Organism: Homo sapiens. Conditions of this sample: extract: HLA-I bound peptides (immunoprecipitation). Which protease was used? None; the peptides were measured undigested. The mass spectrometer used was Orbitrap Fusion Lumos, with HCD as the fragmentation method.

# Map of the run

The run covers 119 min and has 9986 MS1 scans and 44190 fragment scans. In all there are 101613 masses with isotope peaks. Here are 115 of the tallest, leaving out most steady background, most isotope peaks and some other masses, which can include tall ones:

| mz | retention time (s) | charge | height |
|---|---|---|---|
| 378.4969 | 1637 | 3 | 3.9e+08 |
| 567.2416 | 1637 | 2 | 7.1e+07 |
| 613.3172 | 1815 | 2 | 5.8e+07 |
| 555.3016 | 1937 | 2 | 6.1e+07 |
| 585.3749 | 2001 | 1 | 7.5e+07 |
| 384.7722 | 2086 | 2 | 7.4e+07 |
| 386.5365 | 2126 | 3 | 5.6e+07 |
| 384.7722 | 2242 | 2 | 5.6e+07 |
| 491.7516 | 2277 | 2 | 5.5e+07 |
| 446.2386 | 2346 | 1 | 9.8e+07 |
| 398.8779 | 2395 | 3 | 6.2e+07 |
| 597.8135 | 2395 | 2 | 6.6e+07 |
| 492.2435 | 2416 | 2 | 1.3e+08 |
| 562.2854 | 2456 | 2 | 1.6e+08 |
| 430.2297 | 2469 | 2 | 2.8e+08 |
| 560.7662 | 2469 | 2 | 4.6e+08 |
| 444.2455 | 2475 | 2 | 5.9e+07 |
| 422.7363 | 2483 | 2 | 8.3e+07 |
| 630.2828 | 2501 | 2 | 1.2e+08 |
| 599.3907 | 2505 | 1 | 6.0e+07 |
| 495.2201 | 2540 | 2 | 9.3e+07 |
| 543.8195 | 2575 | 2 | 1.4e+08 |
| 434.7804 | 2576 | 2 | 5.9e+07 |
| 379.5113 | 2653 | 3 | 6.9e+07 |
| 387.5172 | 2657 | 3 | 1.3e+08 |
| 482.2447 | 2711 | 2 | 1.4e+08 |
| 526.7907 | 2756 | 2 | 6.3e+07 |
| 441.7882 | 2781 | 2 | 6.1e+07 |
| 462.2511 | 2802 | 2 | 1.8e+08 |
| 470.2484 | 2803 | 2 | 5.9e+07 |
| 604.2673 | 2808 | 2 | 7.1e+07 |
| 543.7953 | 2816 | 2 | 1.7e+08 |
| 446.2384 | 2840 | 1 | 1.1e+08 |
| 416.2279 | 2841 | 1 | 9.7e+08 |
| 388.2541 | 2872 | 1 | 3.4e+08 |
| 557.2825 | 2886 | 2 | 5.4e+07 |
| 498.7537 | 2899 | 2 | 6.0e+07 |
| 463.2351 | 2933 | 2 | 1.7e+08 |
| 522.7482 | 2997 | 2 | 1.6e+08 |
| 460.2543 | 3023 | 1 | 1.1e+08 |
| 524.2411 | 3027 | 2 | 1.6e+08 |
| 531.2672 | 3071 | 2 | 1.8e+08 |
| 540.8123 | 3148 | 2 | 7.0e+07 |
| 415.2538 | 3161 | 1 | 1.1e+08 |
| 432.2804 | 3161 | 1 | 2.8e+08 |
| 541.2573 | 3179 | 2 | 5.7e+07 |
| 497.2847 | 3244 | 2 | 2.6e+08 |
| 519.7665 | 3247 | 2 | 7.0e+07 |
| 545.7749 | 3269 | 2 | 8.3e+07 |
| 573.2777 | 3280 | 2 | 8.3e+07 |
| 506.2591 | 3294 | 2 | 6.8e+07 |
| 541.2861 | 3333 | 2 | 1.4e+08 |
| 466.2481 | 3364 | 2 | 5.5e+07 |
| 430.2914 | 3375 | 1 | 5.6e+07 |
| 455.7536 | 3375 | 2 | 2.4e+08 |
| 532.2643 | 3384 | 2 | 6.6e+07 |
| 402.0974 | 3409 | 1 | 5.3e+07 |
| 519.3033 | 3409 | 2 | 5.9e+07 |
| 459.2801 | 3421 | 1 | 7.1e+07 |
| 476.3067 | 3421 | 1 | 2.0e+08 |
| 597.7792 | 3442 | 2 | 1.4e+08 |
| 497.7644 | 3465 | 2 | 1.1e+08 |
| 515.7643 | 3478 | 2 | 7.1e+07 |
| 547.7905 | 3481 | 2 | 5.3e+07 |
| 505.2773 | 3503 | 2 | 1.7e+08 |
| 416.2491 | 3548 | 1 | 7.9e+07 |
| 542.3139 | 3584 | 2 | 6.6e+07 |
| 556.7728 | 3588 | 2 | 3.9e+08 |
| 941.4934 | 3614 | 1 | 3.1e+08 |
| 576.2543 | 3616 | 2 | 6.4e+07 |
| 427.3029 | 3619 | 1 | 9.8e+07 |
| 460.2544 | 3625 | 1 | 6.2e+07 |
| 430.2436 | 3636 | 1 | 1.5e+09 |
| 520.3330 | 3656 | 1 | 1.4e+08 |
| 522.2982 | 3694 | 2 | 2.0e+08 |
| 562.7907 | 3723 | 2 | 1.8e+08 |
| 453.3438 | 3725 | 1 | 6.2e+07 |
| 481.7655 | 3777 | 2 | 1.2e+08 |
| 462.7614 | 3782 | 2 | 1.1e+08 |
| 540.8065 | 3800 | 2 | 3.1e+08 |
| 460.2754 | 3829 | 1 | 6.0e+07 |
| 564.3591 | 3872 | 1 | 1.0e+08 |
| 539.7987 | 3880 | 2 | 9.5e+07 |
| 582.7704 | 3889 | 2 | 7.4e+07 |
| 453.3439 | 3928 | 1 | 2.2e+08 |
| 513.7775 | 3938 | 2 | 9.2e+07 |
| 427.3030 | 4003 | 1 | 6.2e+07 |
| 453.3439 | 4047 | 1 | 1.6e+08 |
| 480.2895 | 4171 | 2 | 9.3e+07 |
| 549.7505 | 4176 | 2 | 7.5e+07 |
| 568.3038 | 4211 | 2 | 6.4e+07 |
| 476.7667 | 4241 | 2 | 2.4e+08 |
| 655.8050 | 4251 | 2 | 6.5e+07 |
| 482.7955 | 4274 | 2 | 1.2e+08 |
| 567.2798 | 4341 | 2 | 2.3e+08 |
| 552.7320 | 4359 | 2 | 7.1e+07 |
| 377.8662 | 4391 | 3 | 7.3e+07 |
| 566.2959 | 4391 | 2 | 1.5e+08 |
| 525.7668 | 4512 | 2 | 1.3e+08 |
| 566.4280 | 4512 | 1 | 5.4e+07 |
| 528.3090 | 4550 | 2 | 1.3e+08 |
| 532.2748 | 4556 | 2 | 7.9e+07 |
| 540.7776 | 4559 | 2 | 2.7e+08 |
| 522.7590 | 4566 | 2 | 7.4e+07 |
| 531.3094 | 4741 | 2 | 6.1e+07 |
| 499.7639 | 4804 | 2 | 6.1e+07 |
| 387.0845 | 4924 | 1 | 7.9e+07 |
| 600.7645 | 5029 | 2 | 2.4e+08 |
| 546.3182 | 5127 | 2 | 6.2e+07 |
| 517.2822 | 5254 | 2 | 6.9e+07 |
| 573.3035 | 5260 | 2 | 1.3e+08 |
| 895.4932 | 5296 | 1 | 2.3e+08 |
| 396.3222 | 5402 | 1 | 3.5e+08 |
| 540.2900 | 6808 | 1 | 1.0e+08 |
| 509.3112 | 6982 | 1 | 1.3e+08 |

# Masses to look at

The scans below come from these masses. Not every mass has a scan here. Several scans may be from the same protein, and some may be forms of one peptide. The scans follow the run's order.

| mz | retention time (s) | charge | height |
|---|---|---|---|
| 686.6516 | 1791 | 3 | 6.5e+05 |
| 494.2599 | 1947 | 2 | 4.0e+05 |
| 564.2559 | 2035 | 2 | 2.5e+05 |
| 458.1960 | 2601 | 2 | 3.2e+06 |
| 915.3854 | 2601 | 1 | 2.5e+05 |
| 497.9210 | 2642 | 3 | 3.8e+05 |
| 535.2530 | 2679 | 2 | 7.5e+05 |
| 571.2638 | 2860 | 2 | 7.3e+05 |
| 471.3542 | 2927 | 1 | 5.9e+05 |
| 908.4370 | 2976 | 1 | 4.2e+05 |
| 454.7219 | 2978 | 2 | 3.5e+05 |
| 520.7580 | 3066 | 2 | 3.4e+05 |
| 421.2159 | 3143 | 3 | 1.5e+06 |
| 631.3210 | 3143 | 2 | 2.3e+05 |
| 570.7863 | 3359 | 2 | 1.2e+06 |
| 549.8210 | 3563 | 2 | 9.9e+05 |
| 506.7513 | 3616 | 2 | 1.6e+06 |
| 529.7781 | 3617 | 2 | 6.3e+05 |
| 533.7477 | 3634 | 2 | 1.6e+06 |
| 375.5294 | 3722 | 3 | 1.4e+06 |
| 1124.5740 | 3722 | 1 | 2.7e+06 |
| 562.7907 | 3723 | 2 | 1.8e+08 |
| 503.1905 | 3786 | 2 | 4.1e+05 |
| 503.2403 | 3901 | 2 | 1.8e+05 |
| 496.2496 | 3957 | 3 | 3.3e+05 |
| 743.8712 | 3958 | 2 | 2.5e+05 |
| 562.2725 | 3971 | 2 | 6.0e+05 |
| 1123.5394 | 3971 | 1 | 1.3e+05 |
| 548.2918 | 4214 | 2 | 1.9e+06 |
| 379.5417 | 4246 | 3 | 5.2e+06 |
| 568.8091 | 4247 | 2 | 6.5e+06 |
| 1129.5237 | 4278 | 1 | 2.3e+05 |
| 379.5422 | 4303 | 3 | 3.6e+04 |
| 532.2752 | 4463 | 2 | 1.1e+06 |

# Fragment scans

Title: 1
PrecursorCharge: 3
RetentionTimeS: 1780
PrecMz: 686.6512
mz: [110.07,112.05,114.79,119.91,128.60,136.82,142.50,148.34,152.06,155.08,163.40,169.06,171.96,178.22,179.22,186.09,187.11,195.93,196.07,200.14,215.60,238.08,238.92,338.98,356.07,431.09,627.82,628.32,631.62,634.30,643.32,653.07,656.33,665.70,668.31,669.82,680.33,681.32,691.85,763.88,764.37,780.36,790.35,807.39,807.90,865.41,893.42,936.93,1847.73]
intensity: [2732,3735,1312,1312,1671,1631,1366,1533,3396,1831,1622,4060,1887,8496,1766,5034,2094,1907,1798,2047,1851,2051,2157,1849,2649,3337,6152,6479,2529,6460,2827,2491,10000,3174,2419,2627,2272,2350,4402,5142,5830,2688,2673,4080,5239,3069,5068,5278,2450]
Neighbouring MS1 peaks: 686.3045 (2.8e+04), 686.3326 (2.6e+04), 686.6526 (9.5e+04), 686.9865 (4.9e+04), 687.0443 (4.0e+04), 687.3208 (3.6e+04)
Interpretation: no peptide assigned

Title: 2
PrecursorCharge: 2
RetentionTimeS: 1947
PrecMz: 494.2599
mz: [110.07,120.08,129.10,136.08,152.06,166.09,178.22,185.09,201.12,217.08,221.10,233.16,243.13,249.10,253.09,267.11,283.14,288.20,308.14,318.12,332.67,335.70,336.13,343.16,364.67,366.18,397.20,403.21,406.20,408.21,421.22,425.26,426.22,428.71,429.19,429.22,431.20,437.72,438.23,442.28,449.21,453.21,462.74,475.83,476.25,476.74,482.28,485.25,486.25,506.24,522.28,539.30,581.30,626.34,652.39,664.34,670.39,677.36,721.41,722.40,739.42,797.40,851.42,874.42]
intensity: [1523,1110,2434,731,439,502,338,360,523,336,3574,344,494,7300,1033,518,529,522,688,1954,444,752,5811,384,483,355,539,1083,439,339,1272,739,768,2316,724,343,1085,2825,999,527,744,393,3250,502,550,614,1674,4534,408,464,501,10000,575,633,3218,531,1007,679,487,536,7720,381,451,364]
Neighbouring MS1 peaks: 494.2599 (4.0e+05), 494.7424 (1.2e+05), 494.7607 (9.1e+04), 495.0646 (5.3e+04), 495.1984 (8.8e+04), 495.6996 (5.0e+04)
Interpretation: (pyro)-QHSLGGHRL (prob. 99%)
Peak assignments:
y5	539.30
y7	739.42
b2	249.10
b3	336.13
precursor-H2O++	485.25
a2	221.10
y6	652.39
b8++	428.71
b3-H2O	318.12
y4	482.28
Imm-H	110.07
a4	421.22
b4-H2O	431.20
b4	449.21
y3	425.26
a3	308.14
y7-NH3	722.40
int. SL	201.12
y2	288.20
y5-NH3	522.28
y7-H2O	721.41
b5	506.24
int. GGHR	408.21

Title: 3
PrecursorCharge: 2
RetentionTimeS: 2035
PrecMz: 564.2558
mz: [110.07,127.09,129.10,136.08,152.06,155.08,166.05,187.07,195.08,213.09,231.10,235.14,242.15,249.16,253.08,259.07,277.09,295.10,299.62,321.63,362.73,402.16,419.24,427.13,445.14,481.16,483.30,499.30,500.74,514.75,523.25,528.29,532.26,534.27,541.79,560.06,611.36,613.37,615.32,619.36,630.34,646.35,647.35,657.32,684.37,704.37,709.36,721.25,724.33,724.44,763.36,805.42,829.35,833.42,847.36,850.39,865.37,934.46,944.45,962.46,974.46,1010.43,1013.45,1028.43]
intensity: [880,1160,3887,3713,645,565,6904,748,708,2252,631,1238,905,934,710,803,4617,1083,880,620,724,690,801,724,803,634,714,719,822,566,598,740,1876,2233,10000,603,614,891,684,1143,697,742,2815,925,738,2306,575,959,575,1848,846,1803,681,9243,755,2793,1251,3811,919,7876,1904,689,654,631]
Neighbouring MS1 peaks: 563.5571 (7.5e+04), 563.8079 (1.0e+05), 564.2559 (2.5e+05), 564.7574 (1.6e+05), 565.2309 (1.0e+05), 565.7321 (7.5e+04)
Interpretation: VYRDIGEEM(ox) (prob. 99%)
Peak assignments:
b7	833.42
b8	962.46
y1	166.05
y2-H2O	277.09
a8	934.46
Imm-Y	136.08
b5	647.35
b6	704.37
b4	534.27
precursor-CH4SO++	532.26
a7	805.42
y7	865.37
a2	235.14
a5	619.36
y2	295.10
b8-H2O	944.45
b3	419.24
y7-H2O	847.36
int. GE	187.07
y8-H2O	1010.43
y4	481.16
y2-CH4SO	231.10
y8	1028.43

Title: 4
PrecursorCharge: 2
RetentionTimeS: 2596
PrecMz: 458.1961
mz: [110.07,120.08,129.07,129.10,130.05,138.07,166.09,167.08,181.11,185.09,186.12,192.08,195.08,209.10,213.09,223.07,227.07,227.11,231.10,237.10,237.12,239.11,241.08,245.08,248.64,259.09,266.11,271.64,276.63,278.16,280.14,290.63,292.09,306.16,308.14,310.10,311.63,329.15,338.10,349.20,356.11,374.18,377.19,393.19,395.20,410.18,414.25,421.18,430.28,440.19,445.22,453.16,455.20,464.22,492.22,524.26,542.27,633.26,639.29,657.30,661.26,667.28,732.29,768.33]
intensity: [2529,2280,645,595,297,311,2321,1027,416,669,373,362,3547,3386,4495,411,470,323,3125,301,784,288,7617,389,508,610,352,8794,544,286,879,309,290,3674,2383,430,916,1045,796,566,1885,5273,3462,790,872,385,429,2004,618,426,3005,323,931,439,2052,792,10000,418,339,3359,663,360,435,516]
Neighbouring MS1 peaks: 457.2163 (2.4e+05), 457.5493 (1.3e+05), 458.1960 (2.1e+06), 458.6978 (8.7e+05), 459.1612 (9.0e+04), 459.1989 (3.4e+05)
Interpretation: EEDPAHAF (prob. 99%)
Peak assignments:
y5	542.27
y5++	271.64
b2-H2O	241.08
y3	374.18
int. DP	213.09
int. PAH	306.16
int. PAHA	377.19
int. AH	209.10
y6	657.30
a2	231.10
y4	445.22
Imm-H	110.07
y1	166.09
Imm-F	120.08
int. DPAH	421.18
b3-H2O	356.11
y6++	329.15
int. AHA	280.14
y2	237.12
int. DP-CO	185.09
b6-H2O	661.26
b2	259.09
y7-H2O	768.33
int. ED-H2O	227.07
b7-H2O	732.29
int. AH-CO	181.11
int. ED	245.08
y6-H2O	639.29
b4-H2O	453.16

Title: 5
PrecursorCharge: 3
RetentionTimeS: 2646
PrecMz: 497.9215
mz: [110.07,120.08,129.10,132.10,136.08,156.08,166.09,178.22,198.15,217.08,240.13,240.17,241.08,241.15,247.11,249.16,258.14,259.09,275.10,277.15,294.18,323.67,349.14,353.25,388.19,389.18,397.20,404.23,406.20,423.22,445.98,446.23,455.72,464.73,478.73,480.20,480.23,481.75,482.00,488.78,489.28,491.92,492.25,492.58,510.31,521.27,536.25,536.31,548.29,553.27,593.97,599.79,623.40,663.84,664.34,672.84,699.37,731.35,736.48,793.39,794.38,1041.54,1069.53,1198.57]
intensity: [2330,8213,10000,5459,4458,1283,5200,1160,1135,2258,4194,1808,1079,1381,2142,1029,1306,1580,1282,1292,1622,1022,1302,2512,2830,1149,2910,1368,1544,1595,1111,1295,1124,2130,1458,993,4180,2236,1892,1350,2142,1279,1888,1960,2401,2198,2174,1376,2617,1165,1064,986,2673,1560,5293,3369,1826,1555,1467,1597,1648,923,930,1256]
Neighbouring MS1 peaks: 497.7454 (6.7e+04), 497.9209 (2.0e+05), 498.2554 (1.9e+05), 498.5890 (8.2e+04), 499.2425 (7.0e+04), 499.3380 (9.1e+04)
Interpretation: ERYSKEYIEKF (prob. 99%)
Peak assignments:
Imm-F	120.08
b5	664.34
y1	166.09
Imm-Y	136.08
y10-H2O++	672.84
b6++	397.20
b6-H2O++	388.19
b4	536.25
precursor-H2O+++ 13C	492.25
y5	699.37
b6 13C	794.38
y2	294.18
b6	793.39
y3	423.22
b10++	663.84
y3-NH3	406.20
b7++	478.73
y4	536.31
y2-NH3	277.15
precursor-H2O+++	491.92
b9	1198.57
b5-H2O++	323.67
b9++	599.79
b8	1069.53
a8	1041.54

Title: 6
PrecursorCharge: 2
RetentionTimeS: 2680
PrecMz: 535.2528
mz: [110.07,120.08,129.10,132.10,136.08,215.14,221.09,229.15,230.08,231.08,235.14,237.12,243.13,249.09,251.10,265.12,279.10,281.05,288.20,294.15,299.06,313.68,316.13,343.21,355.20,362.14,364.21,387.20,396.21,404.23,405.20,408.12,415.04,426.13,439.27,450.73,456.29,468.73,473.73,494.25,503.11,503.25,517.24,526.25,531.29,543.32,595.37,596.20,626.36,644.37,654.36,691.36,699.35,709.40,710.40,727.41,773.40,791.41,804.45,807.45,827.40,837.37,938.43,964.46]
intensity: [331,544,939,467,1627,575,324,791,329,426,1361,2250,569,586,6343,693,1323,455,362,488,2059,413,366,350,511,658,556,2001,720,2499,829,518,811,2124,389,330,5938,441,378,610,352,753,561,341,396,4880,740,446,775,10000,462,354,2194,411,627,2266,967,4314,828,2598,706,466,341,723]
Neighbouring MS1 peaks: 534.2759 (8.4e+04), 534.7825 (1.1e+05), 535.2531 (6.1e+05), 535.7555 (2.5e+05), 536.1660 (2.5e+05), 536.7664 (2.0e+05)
Interpretation: DYM(ox)TSPARL (prob. 99%)
Peak assignments:
y6	644.37
a2	251.10
y4	456.29
y5	543.32
y7	791.41
y7-CH4SO	727.41
b3	426.13
y7-H2O++	387.20
Imm-Y	136.08
b2	279.10
y7-H2O	773.40
y6-H2O	626.36
precursor-CH4SO++	503.25
y7++	396.21
b3-CH4SO	362.14
int. M(ox)T	249.09
y7-CH4SO++	364.21
b3-H2O	408.12
y1	132.10
b5-H2O	596.20
y8-H2O++	468.73
int. M(ox)T-H2O	231.08
y6-H2O++	313.68
y4-NH3	439.27
y2	288.20
precursor-H2O++	526.25
int. M(ox)T-CO	221.09

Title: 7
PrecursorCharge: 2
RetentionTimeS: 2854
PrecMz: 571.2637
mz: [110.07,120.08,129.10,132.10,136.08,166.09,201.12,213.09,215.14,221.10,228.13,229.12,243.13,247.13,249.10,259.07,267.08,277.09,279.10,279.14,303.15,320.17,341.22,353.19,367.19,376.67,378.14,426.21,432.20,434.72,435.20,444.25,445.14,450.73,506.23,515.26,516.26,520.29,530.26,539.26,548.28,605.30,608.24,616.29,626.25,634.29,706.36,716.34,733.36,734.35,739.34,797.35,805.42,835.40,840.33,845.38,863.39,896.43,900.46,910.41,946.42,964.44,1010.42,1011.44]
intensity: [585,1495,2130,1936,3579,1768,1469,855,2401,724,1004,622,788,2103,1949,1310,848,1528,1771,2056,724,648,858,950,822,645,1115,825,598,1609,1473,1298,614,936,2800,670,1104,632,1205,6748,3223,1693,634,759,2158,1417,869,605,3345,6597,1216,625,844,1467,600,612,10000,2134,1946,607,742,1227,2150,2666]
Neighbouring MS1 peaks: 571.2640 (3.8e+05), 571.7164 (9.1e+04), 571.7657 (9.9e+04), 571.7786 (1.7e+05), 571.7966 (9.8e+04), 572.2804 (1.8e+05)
Interpretation: YRDIGEEM(ox)L (prob. 99%)
Peak assignments:
b7	863.39
precursor-CH4SO++	539.26
b6	734.35
Imm-Y	136.08
b4	548.28
y2-CH4SO	215.14
b8	1010.42
y2	279.14
y1	132.10
b5	605.30
b3	435.20
a7	835.40
a6	706.36
b8-CH4SO	946.42
b2-NH3	303.15
b2	320.17
a4	520.29
b7-H2O	845.38
b6-H2O	716.34
b7++	432.20

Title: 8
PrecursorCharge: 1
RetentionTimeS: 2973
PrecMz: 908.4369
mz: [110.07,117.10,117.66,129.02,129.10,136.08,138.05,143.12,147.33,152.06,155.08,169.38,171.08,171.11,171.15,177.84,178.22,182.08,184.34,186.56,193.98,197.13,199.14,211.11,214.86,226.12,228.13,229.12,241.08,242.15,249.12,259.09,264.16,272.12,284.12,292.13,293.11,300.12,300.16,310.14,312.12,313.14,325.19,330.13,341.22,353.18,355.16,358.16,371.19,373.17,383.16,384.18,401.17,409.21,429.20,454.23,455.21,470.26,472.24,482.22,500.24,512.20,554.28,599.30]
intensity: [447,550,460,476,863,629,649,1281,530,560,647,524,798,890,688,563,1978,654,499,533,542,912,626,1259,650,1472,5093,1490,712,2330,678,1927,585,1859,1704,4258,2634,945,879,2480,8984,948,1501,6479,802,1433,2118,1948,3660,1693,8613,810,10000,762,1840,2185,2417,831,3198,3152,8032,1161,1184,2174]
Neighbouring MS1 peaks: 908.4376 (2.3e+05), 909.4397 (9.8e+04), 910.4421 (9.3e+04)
Interpretation: EEAAVVQY (prob. 99%)
Peak assignments:
b4	401.17
b4-H2O	383.16
b5	500.24
b3	330.13
y2-H2O	292.13
int. EAAV	371.19
a5	472.24
b5-H2O	482.22
y2	310.14
int. AAV	242.15
b6	599.30
b2	259.09
int. EAA	272.12
a4	373.17
int. AAVV	341.22
y3	409.21
y1	182.08
Imm-Y	136.08

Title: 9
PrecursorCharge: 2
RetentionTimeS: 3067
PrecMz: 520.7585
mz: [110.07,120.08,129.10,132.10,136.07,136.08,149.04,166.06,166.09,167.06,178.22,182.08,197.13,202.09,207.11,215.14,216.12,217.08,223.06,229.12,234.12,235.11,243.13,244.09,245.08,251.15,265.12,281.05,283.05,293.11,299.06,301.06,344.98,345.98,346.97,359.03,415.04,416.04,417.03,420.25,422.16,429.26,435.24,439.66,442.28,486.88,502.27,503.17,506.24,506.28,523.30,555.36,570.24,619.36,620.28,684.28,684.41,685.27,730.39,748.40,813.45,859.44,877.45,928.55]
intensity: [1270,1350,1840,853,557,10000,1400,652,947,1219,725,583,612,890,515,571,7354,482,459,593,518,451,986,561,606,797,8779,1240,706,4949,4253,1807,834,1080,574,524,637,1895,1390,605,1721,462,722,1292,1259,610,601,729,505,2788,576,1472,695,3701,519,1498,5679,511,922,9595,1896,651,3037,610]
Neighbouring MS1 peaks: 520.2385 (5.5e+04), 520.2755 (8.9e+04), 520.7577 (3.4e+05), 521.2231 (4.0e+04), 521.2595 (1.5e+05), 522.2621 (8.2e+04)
Interpretation: YEELARM(ox)L (prob. 99%)
Peak assignments:
Imm-Y	136.08
y6	748.40
a2	265.12
y6-CH4SO	684.41
b2	293.11
y5	619.36
y7	877.45
y4	506.28
y7-CH4SO	813.45
b3	422.16
y5-CH4SO	555.36
y4-CH4SO	442.28
int. EL	243.13
y6-H2O	730.39
y1	132.10
y3	435.24
y7-H2O	859.44
y2-CH4SO	215.14

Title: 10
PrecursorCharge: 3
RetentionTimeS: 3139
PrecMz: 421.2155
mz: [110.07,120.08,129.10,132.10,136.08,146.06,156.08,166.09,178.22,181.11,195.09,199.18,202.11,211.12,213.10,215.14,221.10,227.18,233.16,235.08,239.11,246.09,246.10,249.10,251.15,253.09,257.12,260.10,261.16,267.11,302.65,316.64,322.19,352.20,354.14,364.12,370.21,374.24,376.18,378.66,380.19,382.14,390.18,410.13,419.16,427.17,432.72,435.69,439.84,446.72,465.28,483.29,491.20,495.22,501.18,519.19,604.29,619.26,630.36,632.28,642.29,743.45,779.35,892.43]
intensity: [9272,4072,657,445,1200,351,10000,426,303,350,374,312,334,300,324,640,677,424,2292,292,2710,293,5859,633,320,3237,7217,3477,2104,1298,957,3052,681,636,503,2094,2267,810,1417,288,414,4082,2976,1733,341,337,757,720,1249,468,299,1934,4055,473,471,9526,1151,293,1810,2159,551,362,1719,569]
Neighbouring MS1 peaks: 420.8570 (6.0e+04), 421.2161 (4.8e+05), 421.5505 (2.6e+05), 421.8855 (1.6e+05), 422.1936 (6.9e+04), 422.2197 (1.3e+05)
Interpretation: HDEHLFIITH (prob. 99%)
Peak assignments:
y1	156.08
b4	519.19
Imm-H	110.07
y2	257.12
b3	382.14
Imm-F	120.08
a4	491.20
b4++	260.10
b2	253.09
b5++	316.64
b6++	390.18
y2-H2O	239.11
int. LF-CO	233.16
y3	370.21
b5	632.28
int. LF	261.16
b3-H2O	364.12
y4	483.29
y5	630.36
b6	779.35
int. EH	267.11
a5	604.29
int. LFI	374.24
int. IT	215.14
y3-H2O	352.20
int. EH-H2O	249.10
b7	892.43
a3	354.14
int. DEHL	495.22
b4-H2O	501.18
b7++	446.72
int. II	227.18
int. EHL	380.19
y6	743.45
int. HL	251.15
int. II-CO	199.18
y4-H2O	465.28
b2-H2O	235.08

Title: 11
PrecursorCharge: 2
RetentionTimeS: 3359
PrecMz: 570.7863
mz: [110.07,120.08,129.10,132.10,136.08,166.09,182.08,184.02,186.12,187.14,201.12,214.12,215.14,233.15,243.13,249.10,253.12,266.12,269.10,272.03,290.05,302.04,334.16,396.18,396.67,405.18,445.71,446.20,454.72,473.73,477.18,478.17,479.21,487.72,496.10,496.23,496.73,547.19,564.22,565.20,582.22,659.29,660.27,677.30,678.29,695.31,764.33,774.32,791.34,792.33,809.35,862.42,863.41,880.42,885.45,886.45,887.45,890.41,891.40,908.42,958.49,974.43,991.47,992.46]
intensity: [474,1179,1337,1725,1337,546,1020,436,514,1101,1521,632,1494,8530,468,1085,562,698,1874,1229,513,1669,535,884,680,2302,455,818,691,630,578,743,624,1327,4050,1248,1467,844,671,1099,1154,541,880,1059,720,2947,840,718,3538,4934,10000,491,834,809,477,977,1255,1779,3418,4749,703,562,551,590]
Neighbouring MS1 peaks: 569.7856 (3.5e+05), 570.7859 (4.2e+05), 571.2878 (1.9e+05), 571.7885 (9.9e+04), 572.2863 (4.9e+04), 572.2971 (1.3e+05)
Interpretation: QHNDSLNVTL (prob. 99%)
Peak assignments:
b7	809.35
y2	233.15
b7-NH3	792.33
b8	908.42
b7-H2O	791.34
b8-NH3	891.40
b6	695.31
b7++	405.18
b8-H2O	890.41
y1	132.10
int. SL	201.12
y2-H2O	215.14
b9-NH3++	496.73
b9-H2O++	496.23
b5	582.22
b5-NH3	565.20
b2-NH3	249.10
b6-H2O	677.30
b7-H2O++	396.18
b8-NH3++	446.20
a8	880.42
b4-NH3	478.17
b2	266.12
b8++	454.72
b7-NH3++	396.67
b5-H2O	564.22
int. NV	214.12
b9-H2O 13C	992.46
b4-H2O	477.18
b9-H2O	991.47
int. NV-CO	186.12
Imm-H	110.07
b8-H2O++	445.71

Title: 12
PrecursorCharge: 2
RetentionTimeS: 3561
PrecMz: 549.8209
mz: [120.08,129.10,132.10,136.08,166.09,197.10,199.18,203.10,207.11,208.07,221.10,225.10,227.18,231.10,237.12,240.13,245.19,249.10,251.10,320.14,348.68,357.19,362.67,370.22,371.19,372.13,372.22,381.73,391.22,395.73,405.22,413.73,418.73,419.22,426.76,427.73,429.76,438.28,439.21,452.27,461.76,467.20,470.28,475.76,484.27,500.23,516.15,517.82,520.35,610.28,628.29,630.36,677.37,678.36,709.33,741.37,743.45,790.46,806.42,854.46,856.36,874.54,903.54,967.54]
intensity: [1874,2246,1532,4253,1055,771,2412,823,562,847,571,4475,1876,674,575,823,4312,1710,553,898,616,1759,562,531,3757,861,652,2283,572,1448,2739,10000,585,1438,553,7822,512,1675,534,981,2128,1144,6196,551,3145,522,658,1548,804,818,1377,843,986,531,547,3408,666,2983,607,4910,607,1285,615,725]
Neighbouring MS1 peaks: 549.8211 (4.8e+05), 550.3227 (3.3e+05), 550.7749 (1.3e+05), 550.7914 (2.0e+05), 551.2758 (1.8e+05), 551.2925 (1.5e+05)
Interpretation: SHM(ox)KQLLLI (prob. 99%)
Peak assignments:
b7++	427.73
b7	854.46
b2	225.10
y2	245.19
b6++	371.19
b6	741.37
b8++	484.27
b7-CH4SO	790.46
y2-H2O	227.18
precursor-CH4SO++	517.82
y1	132.10
b7-NH3++	419.22
b5	628.29
y7	874.54
b6-CH4SO	677.37
b3	372.13
b5-H2O	610.28
a2	197.10
b8	967.54
b8-CH4SO	903.54
b7-H2O++	418.73
b6-NH3++	362.67
b8-NH3++	475.76
b4	500.23

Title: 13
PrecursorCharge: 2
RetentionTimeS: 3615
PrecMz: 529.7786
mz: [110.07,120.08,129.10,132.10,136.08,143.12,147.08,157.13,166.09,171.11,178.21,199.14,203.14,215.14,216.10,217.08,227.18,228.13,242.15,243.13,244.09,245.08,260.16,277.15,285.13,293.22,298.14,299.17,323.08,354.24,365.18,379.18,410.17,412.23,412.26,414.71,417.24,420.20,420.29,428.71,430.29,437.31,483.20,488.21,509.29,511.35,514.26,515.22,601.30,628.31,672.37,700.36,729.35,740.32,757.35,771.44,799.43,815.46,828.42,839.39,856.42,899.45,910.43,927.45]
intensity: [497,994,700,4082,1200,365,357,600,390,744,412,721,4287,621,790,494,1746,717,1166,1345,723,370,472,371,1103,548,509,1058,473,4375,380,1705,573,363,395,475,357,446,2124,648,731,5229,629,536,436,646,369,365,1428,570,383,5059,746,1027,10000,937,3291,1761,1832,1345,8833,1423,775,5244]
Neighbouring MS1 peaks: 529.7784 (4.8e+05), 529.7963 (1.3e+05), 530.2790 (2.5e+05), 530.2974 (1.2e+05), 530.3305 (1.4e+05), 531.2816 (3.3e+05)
Interpretation: NEDRLEVAL (prob. 99%)
Peak assignments:
b6	757.35
b7	856.42
b8	927.45
y2	203.14
y1	132.10
a7	828.42
y7	815.46
b6++	379.18
a8	899.45
int. LE	243.13
b7-NH3	839.39
b6-NH3	740.32
a2	216.10
b8-NH3	910.43
a6	729.35
int. VA	171.11
b2	244.09
b7++	428.71
int. LE-CO	215.14
b5	628.31
int. ED-CO	217.08
b7-NH3++	420.20
int. ED	245.08
int. EDRL	514.26
int. VA-CO	143.12
b4	515.22

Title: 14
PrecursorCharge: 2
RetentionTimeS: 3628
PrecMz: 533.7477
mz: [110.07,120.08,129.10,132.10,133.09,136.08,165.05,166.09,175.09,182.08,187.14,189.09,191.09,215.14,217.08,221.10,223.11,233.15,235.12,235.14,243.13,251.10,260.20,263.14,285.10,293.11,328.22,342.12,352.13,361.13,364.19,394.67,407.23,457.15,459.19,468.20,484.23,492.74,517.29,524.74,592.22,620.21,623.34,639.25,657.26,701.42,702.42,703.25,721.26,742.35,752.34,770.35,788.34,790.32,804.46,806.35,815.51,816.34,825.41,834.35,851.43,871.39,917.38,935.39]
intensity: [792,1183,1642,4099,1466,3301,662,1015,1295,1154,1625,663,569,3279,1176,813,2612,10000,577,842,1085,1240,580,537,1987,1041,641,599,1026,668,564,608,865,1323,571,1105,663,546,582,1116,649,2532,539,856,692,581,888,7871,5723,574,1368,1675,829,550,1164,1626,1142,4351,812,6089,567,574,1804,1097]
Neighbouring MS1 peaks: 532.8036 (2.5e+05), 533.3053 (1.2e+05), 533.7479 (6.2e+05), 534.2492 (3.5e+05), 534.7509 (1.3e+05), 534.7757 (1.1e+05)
Interpretation: M(ox)HGDYTLTL (prob. 99%)
Peak assignments:
y2	233.15
b6-H2O	703.25
b7	834.35
b6	721.26
b7-H2O	816.34
y1	132.10
Imm-Y	136.08
y2-H2O	215.14
b5	620.21
b2	285.10
b8-H2O	917.38
b7-CH4SO	770.35
a7	806.35
b4	457.15
precursor-H2O++	524.74
b8++	468.20
b8	935.39
b6-H2O++	352.13
b2-CH4SO	221.10
Imm-H	110.07
b6-CH4SO	657.26
b6++	361.13
a5	592.22
y3-H2O	328.22
b3	342.12
b8-CH4SO	871.39
b8-H2O++	459.19

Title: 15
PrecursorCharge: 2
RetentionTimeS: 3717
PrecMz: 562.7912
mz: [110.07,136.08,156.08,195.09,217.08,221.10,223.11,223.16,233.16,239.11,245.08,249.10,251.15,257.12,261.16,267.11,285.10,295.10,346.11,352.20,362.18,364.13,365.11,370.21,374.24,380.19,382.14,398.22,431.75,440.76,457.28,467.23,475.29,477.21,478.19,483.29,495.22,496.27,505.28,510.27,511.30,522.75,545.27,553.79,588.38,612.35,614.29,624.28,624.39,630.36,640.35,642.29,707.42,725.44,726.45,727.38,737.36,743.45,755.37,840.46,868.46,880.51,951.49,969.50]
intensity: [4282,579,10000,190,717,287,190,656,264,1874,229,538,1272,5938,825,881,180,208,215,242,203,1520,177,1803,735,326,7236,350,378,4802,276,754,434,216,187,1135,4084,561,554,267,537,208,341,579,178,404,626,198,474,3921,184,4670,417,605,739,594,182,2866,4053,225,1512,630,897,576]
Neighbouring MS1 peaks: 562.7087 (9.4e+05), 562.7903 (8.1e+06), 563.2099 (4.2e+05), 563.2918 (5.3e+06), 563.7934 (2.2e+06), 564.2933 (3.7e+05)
Against scan 10, the neutral mass is about 137.06 Da lighter. Shared peaks include scan 10's y1, y2, y3, y4, y5 and y6. Moved by the same mass: that scan's b3 to 245.08 (b2 here), b4 to 382.14 (b3 here), b5 to 495.22 (b4 here), b6 to 642.29 (b5 here), b7 to 755.37 (b6 here).
Interpretation: DEHLFIITH (prob. 99%)
Peak assignments:
y1	156.08
b3	382.14
y2	257.12
y7++	440.76
b5	642.29
Imm-H	110.07
b4	495.22
b6	755.37
y5	630.36
y6	743.45
y2-H2O	239.11
y3	370.21
b3-H2O	364.13
b7	868.46
int. HL	251.15
y4	483.29
b8-H2O	951.49
int. EH	267.11
int. LF	261.16
a4	467.23
int. LFI	374.24
a2	217.08
int. HL-CO	223.16
y7	880.51
a5	614.29
y6-H2O	725.44
a6	727.38
precursor-H2O++	553.79
b8	969.50
y8-H2O++	496.27
y8++	505.28
int. EH-H2O	249.10
int. HLFI	511.30
int. FIIT	475.29
y5-H2O	612.35
y7-H2O++	431.75
int. HLF	398.22
int. LF-CO	233.16
y3-H2O	352.20
b2	245.08
a7	840.46
b4-H2O	477.21
b5-H2O	624.28
b6-H2O	737.36

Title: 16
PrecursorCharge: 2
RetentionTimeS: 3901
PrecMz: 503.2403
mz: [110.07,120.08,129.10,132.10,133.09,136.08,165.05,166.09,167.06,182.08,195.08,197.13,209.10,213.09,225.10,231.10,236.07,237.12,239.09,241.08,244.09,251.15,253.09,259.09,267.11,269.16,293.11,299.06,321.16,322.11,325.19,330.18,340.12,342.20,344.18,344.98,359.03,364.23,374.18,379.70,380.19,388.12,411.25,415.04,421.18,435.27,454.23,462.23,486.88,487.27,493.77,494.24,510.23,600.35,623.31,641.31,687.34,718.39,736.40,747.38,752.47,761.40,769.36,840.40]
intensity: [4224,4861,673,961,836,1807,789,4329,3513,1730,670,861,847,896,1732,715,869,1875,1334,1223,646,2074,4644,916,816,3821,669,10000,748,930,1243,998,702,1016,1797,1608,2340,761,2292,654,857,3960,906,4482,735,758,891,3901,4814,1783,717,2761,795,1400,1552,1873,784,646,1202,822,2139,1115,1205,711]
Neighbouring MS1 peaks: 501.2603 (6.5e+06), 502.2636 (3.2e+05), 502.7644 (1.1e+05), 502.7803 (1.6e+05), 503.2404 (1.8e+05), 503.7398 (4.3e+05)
Interpretation: EEM(ox)LLHAF (prob. 99%)
Peak assignments:
Imm-F	120.08
y1	166.09
Imm-H	110.07
b3-H2O	388.12
precursor-H2O++	494.24
y3	374.18
y2	237.12
y4	487.27
y5	600.35
b2-H2O	241.08
b6	769.36
b2	259.09
y6	747.38
int. LLH	364.23
int. LLHA	435.27
a2	231.10
b7	840.40
Looks chimeric with: DHSVALLHL, charge 2, m/z 502.78; its peaks: y1 132.10, b2 253.09, y2 269.16, b3 340.12, b5 510.23, b6 623.31, b7 736.40, y7 752.47

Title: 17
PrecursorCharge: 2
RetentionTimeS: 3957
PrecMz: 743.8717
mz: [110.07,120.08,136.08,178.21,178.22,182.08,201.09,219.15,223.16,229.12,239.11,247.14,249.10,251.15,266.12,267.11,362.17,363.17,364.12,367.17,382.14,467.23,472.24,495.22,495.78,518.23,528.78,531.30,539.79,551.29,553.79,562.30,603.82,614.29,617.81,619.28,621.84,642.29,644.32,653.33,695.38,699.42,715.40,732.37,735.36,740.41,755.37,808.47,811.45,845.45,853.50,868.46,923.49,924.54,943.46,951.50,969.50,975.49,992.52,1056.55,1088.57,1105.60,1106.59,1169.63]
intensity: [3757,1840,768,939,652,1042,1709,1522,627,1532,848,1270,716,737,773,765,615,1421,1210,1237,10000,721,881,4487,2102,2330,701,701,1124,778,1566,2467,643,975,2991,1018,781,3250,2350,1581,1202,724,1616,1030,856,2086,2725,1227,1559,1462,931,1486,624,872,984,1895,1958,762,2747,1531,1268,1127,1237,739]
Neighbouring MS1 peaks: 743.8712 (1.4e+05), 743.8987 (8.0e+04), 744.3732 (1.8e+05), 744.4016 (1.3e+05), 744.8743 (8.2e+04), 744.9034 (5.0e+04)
Against scan 15, this peptide measures about 362.16 Da heavier. Recurring here: that scan's b3, b4, b5, b6, b7 and b8. Shifted by that mass: scan 15's y1 to 518.23 (y4 here), y2 to 619.28 (y5 here), y3 to 732.37 (y6 here), y4 to 845.45 (y7 here), y5 to 992.52 (y8 here).
Interpretation: DEHLFIITHQAY (prob. 99%)
Peak assignments:
b3	382.14
b4	495.22
Imm-H	110.07
b5	642.29
b10++	617.81
y8	992.52
b6	755.37
b11-H2O++	644.32
y4	518.23
b8	969.50
b8-H2O	951.50
Imm-F	120.08
b11++	653.33
b9++	553.79
b7	868.46
y7	845.45
y3-H2O	363.17
int. THQ	367.17
b3-H2O	364.12
y9	1105.60
y1	182.08
y6	732.37
y5	619.28
a5	614.29
precursor-NH3++	735.36
int. TH	239.11
y10++	621.84
int. HQ	266.12
Imm-Y	136.08
int. EH	267.11
y8-NH3	975.49
int. HL	251.15
a4	467.23
int. EH-H2O	249.10
int. HL-CO	223.16

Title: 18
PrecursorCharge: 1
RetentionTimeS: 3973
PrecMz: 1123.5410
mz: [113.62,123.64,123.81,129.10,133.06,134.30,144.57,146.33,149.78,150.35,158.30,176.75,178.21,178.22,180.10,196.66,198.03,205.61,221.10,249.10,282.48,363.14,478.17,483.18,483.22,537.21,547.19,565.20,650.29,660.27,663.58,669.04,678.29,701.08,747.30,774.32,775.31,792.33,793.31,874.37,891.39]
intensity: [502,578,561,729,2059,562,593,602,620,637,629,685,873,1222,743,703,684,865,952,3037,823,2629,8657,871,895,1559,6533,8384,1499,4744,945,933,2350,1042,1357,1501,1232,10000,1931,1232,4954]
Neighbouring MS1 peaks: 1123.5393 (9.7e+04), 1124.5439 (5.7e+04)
Compared with scan 11, the neutral mass is about 17.02 Da lighter. Shifted by that mass: that scan's b2 to 249.10, b5 to 565.20, b6 to 678.29, b7 to 792.33, b8 to 891.39.
Interpretation: (pyro)-QHNDSLNVTL (prob. 99%)
Peak assignments:
b7	792.33
b4	478.17
b5	565.20
b5-H2O	547.19
b8	891.39
b6-H2O	660.27
b2	249.10
b3	363.14
b6	678.29
a5	537.21
b7-H2O	774.32
a6	650.29
b7-NH3	775.31
b8-NH3	874.37
a2	221.10

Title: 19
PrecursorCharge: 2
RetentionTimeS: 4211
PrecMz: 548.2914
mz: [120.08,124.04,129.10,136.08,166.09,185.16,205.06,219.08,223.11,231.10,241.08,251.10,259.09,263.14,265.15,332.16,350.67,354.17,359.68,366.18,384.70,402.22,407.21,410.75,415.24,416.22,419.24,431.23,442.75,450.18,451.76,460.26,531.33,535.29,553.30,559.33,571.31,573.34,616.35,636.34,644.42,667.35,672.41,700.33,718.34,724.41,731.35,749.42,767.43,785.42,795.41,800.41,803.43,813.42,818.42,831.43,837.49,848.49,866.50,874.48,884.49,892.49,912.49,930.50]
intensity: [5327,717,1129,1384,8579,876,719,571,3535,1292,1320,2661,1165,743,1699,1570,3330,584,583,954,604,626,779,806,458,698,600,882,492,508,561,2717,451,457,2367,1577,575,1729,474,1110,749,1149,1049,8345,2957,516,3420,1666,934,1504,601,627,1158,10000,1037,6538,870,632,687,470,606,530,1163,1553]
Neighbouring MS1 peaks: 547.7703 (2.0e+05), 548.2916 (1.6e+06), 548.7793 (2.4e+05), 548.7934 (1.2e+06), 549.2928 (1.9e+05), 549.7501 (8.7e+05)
Interpretation: EELKAM(ox)LVF (prob. 99%)
Peak assignments:
b7-H2O	813.42
y1	166.09
b6-H2O	700.33
b7	831.43
Imm-F	120.08
b6-H2O++	350.67
b6	718.34
int. LKAM(ox)	460.26
b5-H2O	553.30
y2	265.15
int. AM(ox)L	332.16
b8	930.50
b2-H2O	241.08
a2	231.10
b2	259.09
b8-H2O	912.49
a7	803.43
b7-CH4SO	767.43
int. AM(ox)LV	431.23
y7	837.49
b7-H2O++	407.21
b7++	416.22
b8-CH4SO	866.50
b3-H2O	354.17
b6++	359.68
b5	571.31
int. AM(ox)	219.08
y6	724.41

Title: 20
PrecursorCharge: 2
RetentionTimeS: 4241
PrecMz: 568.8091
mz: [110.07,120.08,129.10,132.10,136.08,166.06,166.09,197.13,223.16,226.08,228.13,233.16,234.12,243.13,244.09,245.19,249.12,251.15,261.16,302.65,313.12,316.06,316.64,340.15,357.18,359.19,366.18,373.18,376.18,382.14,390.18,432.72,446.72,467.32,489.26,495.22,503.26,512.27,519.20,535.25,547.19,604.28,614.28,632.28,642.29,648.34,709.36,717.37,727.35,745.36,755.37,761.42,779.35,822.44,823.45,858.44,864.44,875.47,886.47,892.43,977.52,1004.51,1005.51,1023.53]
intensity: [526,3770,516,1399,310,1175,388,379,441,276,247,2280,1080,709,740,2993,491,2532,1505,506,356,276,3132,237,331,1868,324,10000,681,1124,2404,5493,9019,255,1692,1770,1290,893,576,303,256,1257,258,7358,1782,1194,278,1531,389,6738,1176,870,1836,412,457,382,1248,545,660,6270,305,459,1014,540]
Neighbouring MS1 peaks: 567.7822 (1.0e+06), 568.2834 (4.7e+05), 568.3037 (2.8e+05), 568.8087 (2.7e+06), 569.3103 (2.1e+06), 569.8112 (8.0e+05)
Interpretation: IHDEHLFII (prob. 99%)
Peak assignments:
b6++	373.18
b7++	446.72
b5	632.28
b6	745.36
b7	892.43
Imm-F	120.08
b5++	316.64
y2	245.19
b2	251.15
int. LF-CO	233.16
b4	495.22
a6	717.37
int. LF	261.16
y1	132.10
b8++	503.26
a5	604.28
a7	864.44
int. HDE	382.14
b8	1005.51
y8++	512.27
y7	886.47
int. HDEH	519.20
y8	1023.53
Imm-H	110.07
a2	223.16
b6-H2O	727.35
b3	366.18
a8	977.52
Looks chimeric with: KYQDILNEI, charge 2, m/z 568.30; its peaks: b4 535.25, b5 648.34, b6 761.42, b8 1004.51

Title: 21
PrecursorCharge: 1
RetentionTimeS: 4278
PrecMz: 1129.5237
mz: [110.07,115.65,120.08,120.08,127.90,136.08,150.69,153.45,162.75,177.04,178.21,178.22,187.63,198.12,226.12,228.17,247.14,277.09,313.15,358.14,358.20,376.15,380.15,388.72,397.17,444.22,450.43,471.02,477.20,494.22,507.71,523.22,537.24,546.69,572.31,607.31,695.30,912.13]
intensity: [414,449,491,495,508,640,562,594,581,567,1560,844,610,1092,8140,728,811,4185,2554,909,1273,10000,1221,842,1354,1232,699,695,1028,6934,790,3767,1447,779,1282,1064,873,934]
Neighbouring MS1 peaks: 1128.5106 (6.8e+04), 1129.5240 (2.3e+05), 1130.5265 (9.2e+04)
Interpretation: M(ox)EVFLPQSY (prob. 99%)
Peak assignments:
b3	376.15
int. PQ	226.12
y4	494.22
b2	277.09
b4	523.22
int. PQS	313.15
y3	397.17
b5-CH4SO	572.31
int. PQ-CO	198.12
y5	607.31
y4-NH3	477.20
int. VF	247.14
Imm-Y	136.08
Imm-F	120.08

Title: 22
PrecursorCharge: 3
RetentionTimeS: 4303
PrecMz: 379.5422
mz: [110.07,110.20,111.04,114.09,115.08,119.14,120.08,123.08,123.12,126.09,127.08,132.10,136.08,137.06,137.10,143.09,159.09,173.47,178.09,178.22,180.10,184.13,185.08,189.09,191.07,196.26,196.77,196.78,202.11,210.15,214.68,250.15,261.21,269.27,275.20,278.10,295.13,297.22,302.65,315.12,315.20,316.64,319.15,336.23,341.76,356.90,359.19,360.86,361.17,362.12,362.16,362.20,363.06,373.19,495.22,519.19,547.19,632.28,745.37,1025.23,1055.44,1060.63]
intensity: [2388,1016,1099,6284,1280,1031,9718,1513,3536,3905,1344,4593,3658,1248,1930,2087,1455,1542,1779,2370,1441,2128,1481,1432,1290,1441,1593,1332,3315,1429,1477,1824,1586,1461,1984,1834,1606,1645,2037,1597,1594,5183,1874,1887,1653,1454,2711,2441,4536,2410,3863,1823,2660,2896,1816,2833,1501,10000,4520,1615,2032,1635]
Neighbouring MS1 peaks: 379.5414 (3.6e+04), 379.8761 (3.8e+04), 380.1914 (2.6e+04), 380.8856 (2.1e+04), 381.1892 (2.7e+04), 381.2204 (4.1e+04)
Same neutral mass as scan 20, in a different charge state. Recurring here: that scan's b4, b5, b5++, b6, b6++ and y1.
Interpretation: IHDEHLFII (prob. 90%)
Peak assignments:
b5	632.28
Imm-F	120.08
y1-H2O	114.09
b5++	316.64
y1	132.10
b6	745.37
b6++	373.19
int. HDEH	519.19
Imm-H	110.07
b4	495.22

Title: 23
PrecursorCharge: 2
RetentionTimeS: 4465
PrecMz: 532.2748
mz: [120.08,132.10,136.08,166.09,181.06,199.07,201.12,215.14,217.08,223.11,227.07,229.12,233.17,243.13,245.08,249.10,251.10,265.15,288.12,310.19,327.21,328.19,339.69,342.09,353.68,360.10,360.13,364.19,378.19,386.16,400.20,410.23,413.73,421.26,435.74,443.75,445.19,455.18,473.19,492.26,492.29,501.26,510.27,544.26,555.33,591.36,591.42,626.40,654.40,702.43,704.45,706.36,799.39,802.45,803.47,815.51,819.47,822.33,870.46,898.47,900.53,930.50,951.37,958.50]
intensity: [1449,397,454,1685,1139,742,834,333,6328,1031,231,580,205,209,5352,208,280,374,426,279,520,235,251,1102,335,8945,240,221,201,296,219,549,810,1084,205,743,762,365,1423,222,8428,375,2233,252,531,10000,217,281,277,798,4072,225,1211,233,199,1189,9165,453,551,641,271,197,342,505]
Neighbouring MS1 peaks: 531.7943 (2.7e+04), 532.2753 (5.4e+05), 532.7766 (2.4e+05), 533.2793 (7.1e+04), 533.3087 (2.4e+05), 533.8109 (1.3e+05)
Interpretation: DEDLVARVF (prob. 99%)
Peak assignments:
y5	591.36
y7	819.47
b3	360.10
y4	492.29
a2	217.08
b2	245.08
y6	704.45
y1	166.09
Imm-F	120.08
b4	473.19
b7	799.39
b3-H2O	342.09
y3	421.26
int. DL-CO	201.12
a4	445.19
b8	898.47
int. DL	229.12
a8	870.46
int. VAR	327.21
y2	265.15
b4-H2O	455.18
int. DLV	328.19
y7-NH3	802.45
b2-H2O	227.07
b7++	400.20
y8-H2O	930.50

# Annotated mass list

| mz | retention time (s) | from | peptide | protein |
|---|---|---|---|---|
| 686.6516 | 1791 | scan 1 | unlabelled | - |
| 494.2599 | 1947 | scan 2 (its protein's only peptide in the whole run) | (pyro)-QHSLGGHRL | TUT1 (rests on one peptide) |
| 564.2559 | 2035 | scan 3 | VYRDIGEEM(ox) | KIF1C (or a close relative) |
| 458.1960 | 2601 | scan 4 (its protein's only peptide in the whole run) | EEDPAHAF | SIK2 (rests on one peptide) |
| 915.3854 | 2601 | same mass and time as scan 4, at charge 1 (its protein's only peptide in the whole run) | EEDPAHAF | SIK2 (rests on one peptide) |
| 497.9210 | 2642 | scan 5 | ERYSKEYIEKF | PIK3R1 |
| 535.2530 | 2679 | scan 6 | DYM(ox)TSPARL | ABI1 |
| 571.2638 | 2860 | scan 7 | YRDIGEEM(ox)L | KIF1C (or a close relative) |
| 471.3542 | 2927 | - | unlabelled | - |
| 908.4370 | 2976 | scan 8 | EEAAVVQY | ABI1 |
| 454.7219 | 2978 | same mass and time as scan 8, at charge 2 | EEAAVVQY | ABI1 |
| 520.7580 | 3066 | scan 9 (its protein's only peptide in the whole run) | YEELARM(ox)L | MGLL (rests on one peptide) |
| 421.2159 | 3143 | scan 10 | HDEHLFIITH | TDO2 |
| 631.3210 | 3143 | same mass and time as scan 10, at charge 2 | HDEHLFIITH | TDO2 |
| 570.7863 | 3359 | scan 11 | QHNDSLNVTL | PIK3R1 |
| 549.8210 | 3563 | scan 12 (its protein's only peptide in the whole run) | SHM(ox)KQLLLI | NRBF2 (rests on one peptide) |
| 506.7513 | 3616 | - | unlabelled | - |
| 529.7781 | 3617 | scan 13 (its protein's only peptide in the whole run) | NEDRLEVAL | HAL (rests on one peptide) |
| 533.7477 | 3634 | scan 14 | M(ox)HGDYTLTL | PIK3R1 |
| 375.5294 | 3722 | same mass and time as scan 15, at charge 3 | DEHLFIITH | TDO2 |
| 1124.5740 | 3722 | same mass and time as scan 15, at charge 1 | DEHLFIITH | TDO2 |
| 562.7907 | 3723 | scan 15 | DEHLFIITH | TDO2 |
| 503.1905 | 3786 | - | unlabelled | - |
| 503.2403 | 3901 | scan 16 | EEM(ox)LLHAF | KIF1C |
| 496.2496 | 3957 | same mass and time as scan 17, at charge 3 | DEHLFIITHQAY | TDO2 |
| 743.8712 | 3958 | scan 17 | DEHLFIITHQAY | TDO2 |
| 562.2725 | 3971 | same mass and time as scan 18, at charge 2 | (pyro)-QHNDSLNVTL | PIK3R1 |
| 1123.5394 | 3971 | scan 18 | (pyro)-QHNDSLNVTL | PIK3R1 |
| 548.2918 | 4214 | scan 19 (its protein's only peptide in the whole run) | EELKAM(ox)LVF | PRCP (rests on one peptide) |
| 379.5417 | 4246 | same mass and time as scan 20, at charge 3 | IHDEHLFII | TDO2 |
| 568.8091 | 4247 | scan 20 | IHDEHLFII | TDO2 |
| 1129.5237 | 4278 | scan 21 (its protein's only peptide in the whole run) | M(ox)EVFLPQSY | CEP120 (rests on one peptide) |
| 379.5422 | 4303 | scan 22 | IHDEHLFII | TDO2 |
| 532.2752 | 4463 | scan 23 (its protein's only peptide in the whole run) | DEDLVARVF | PTPRU (rests on one peptide) |

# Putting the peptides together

- Scans 3, 7 and 16: 3 peptides of Kinesin-like protein KIF1C (KIF1C, O43896). These scans cover residues 73-86 of its 1103 residues. 2 of the peptides could also come from a close relative.
- Scans 5, 11, 14 and 18: 3 peptides of Phosphatidylinositol 3-kinase regulatory subunit alpha (PIK3R1, P27986). These scans cover residues 364-372, 502-512 and 705-714 of its 724 residues.
- Scans 6 and 8: 2 peptides of Abl interactor 1 (ABI1, Q8IZP0). These scans cover residues 212-220 and 424-431 of its 508 residues.
- Scans 10, 15, 17, 20 and 22: 4 peptides of Tryptophan 2,3-dioxygenase (TDO2, P48775). These scans cover residues 66-79 of its 406 residues.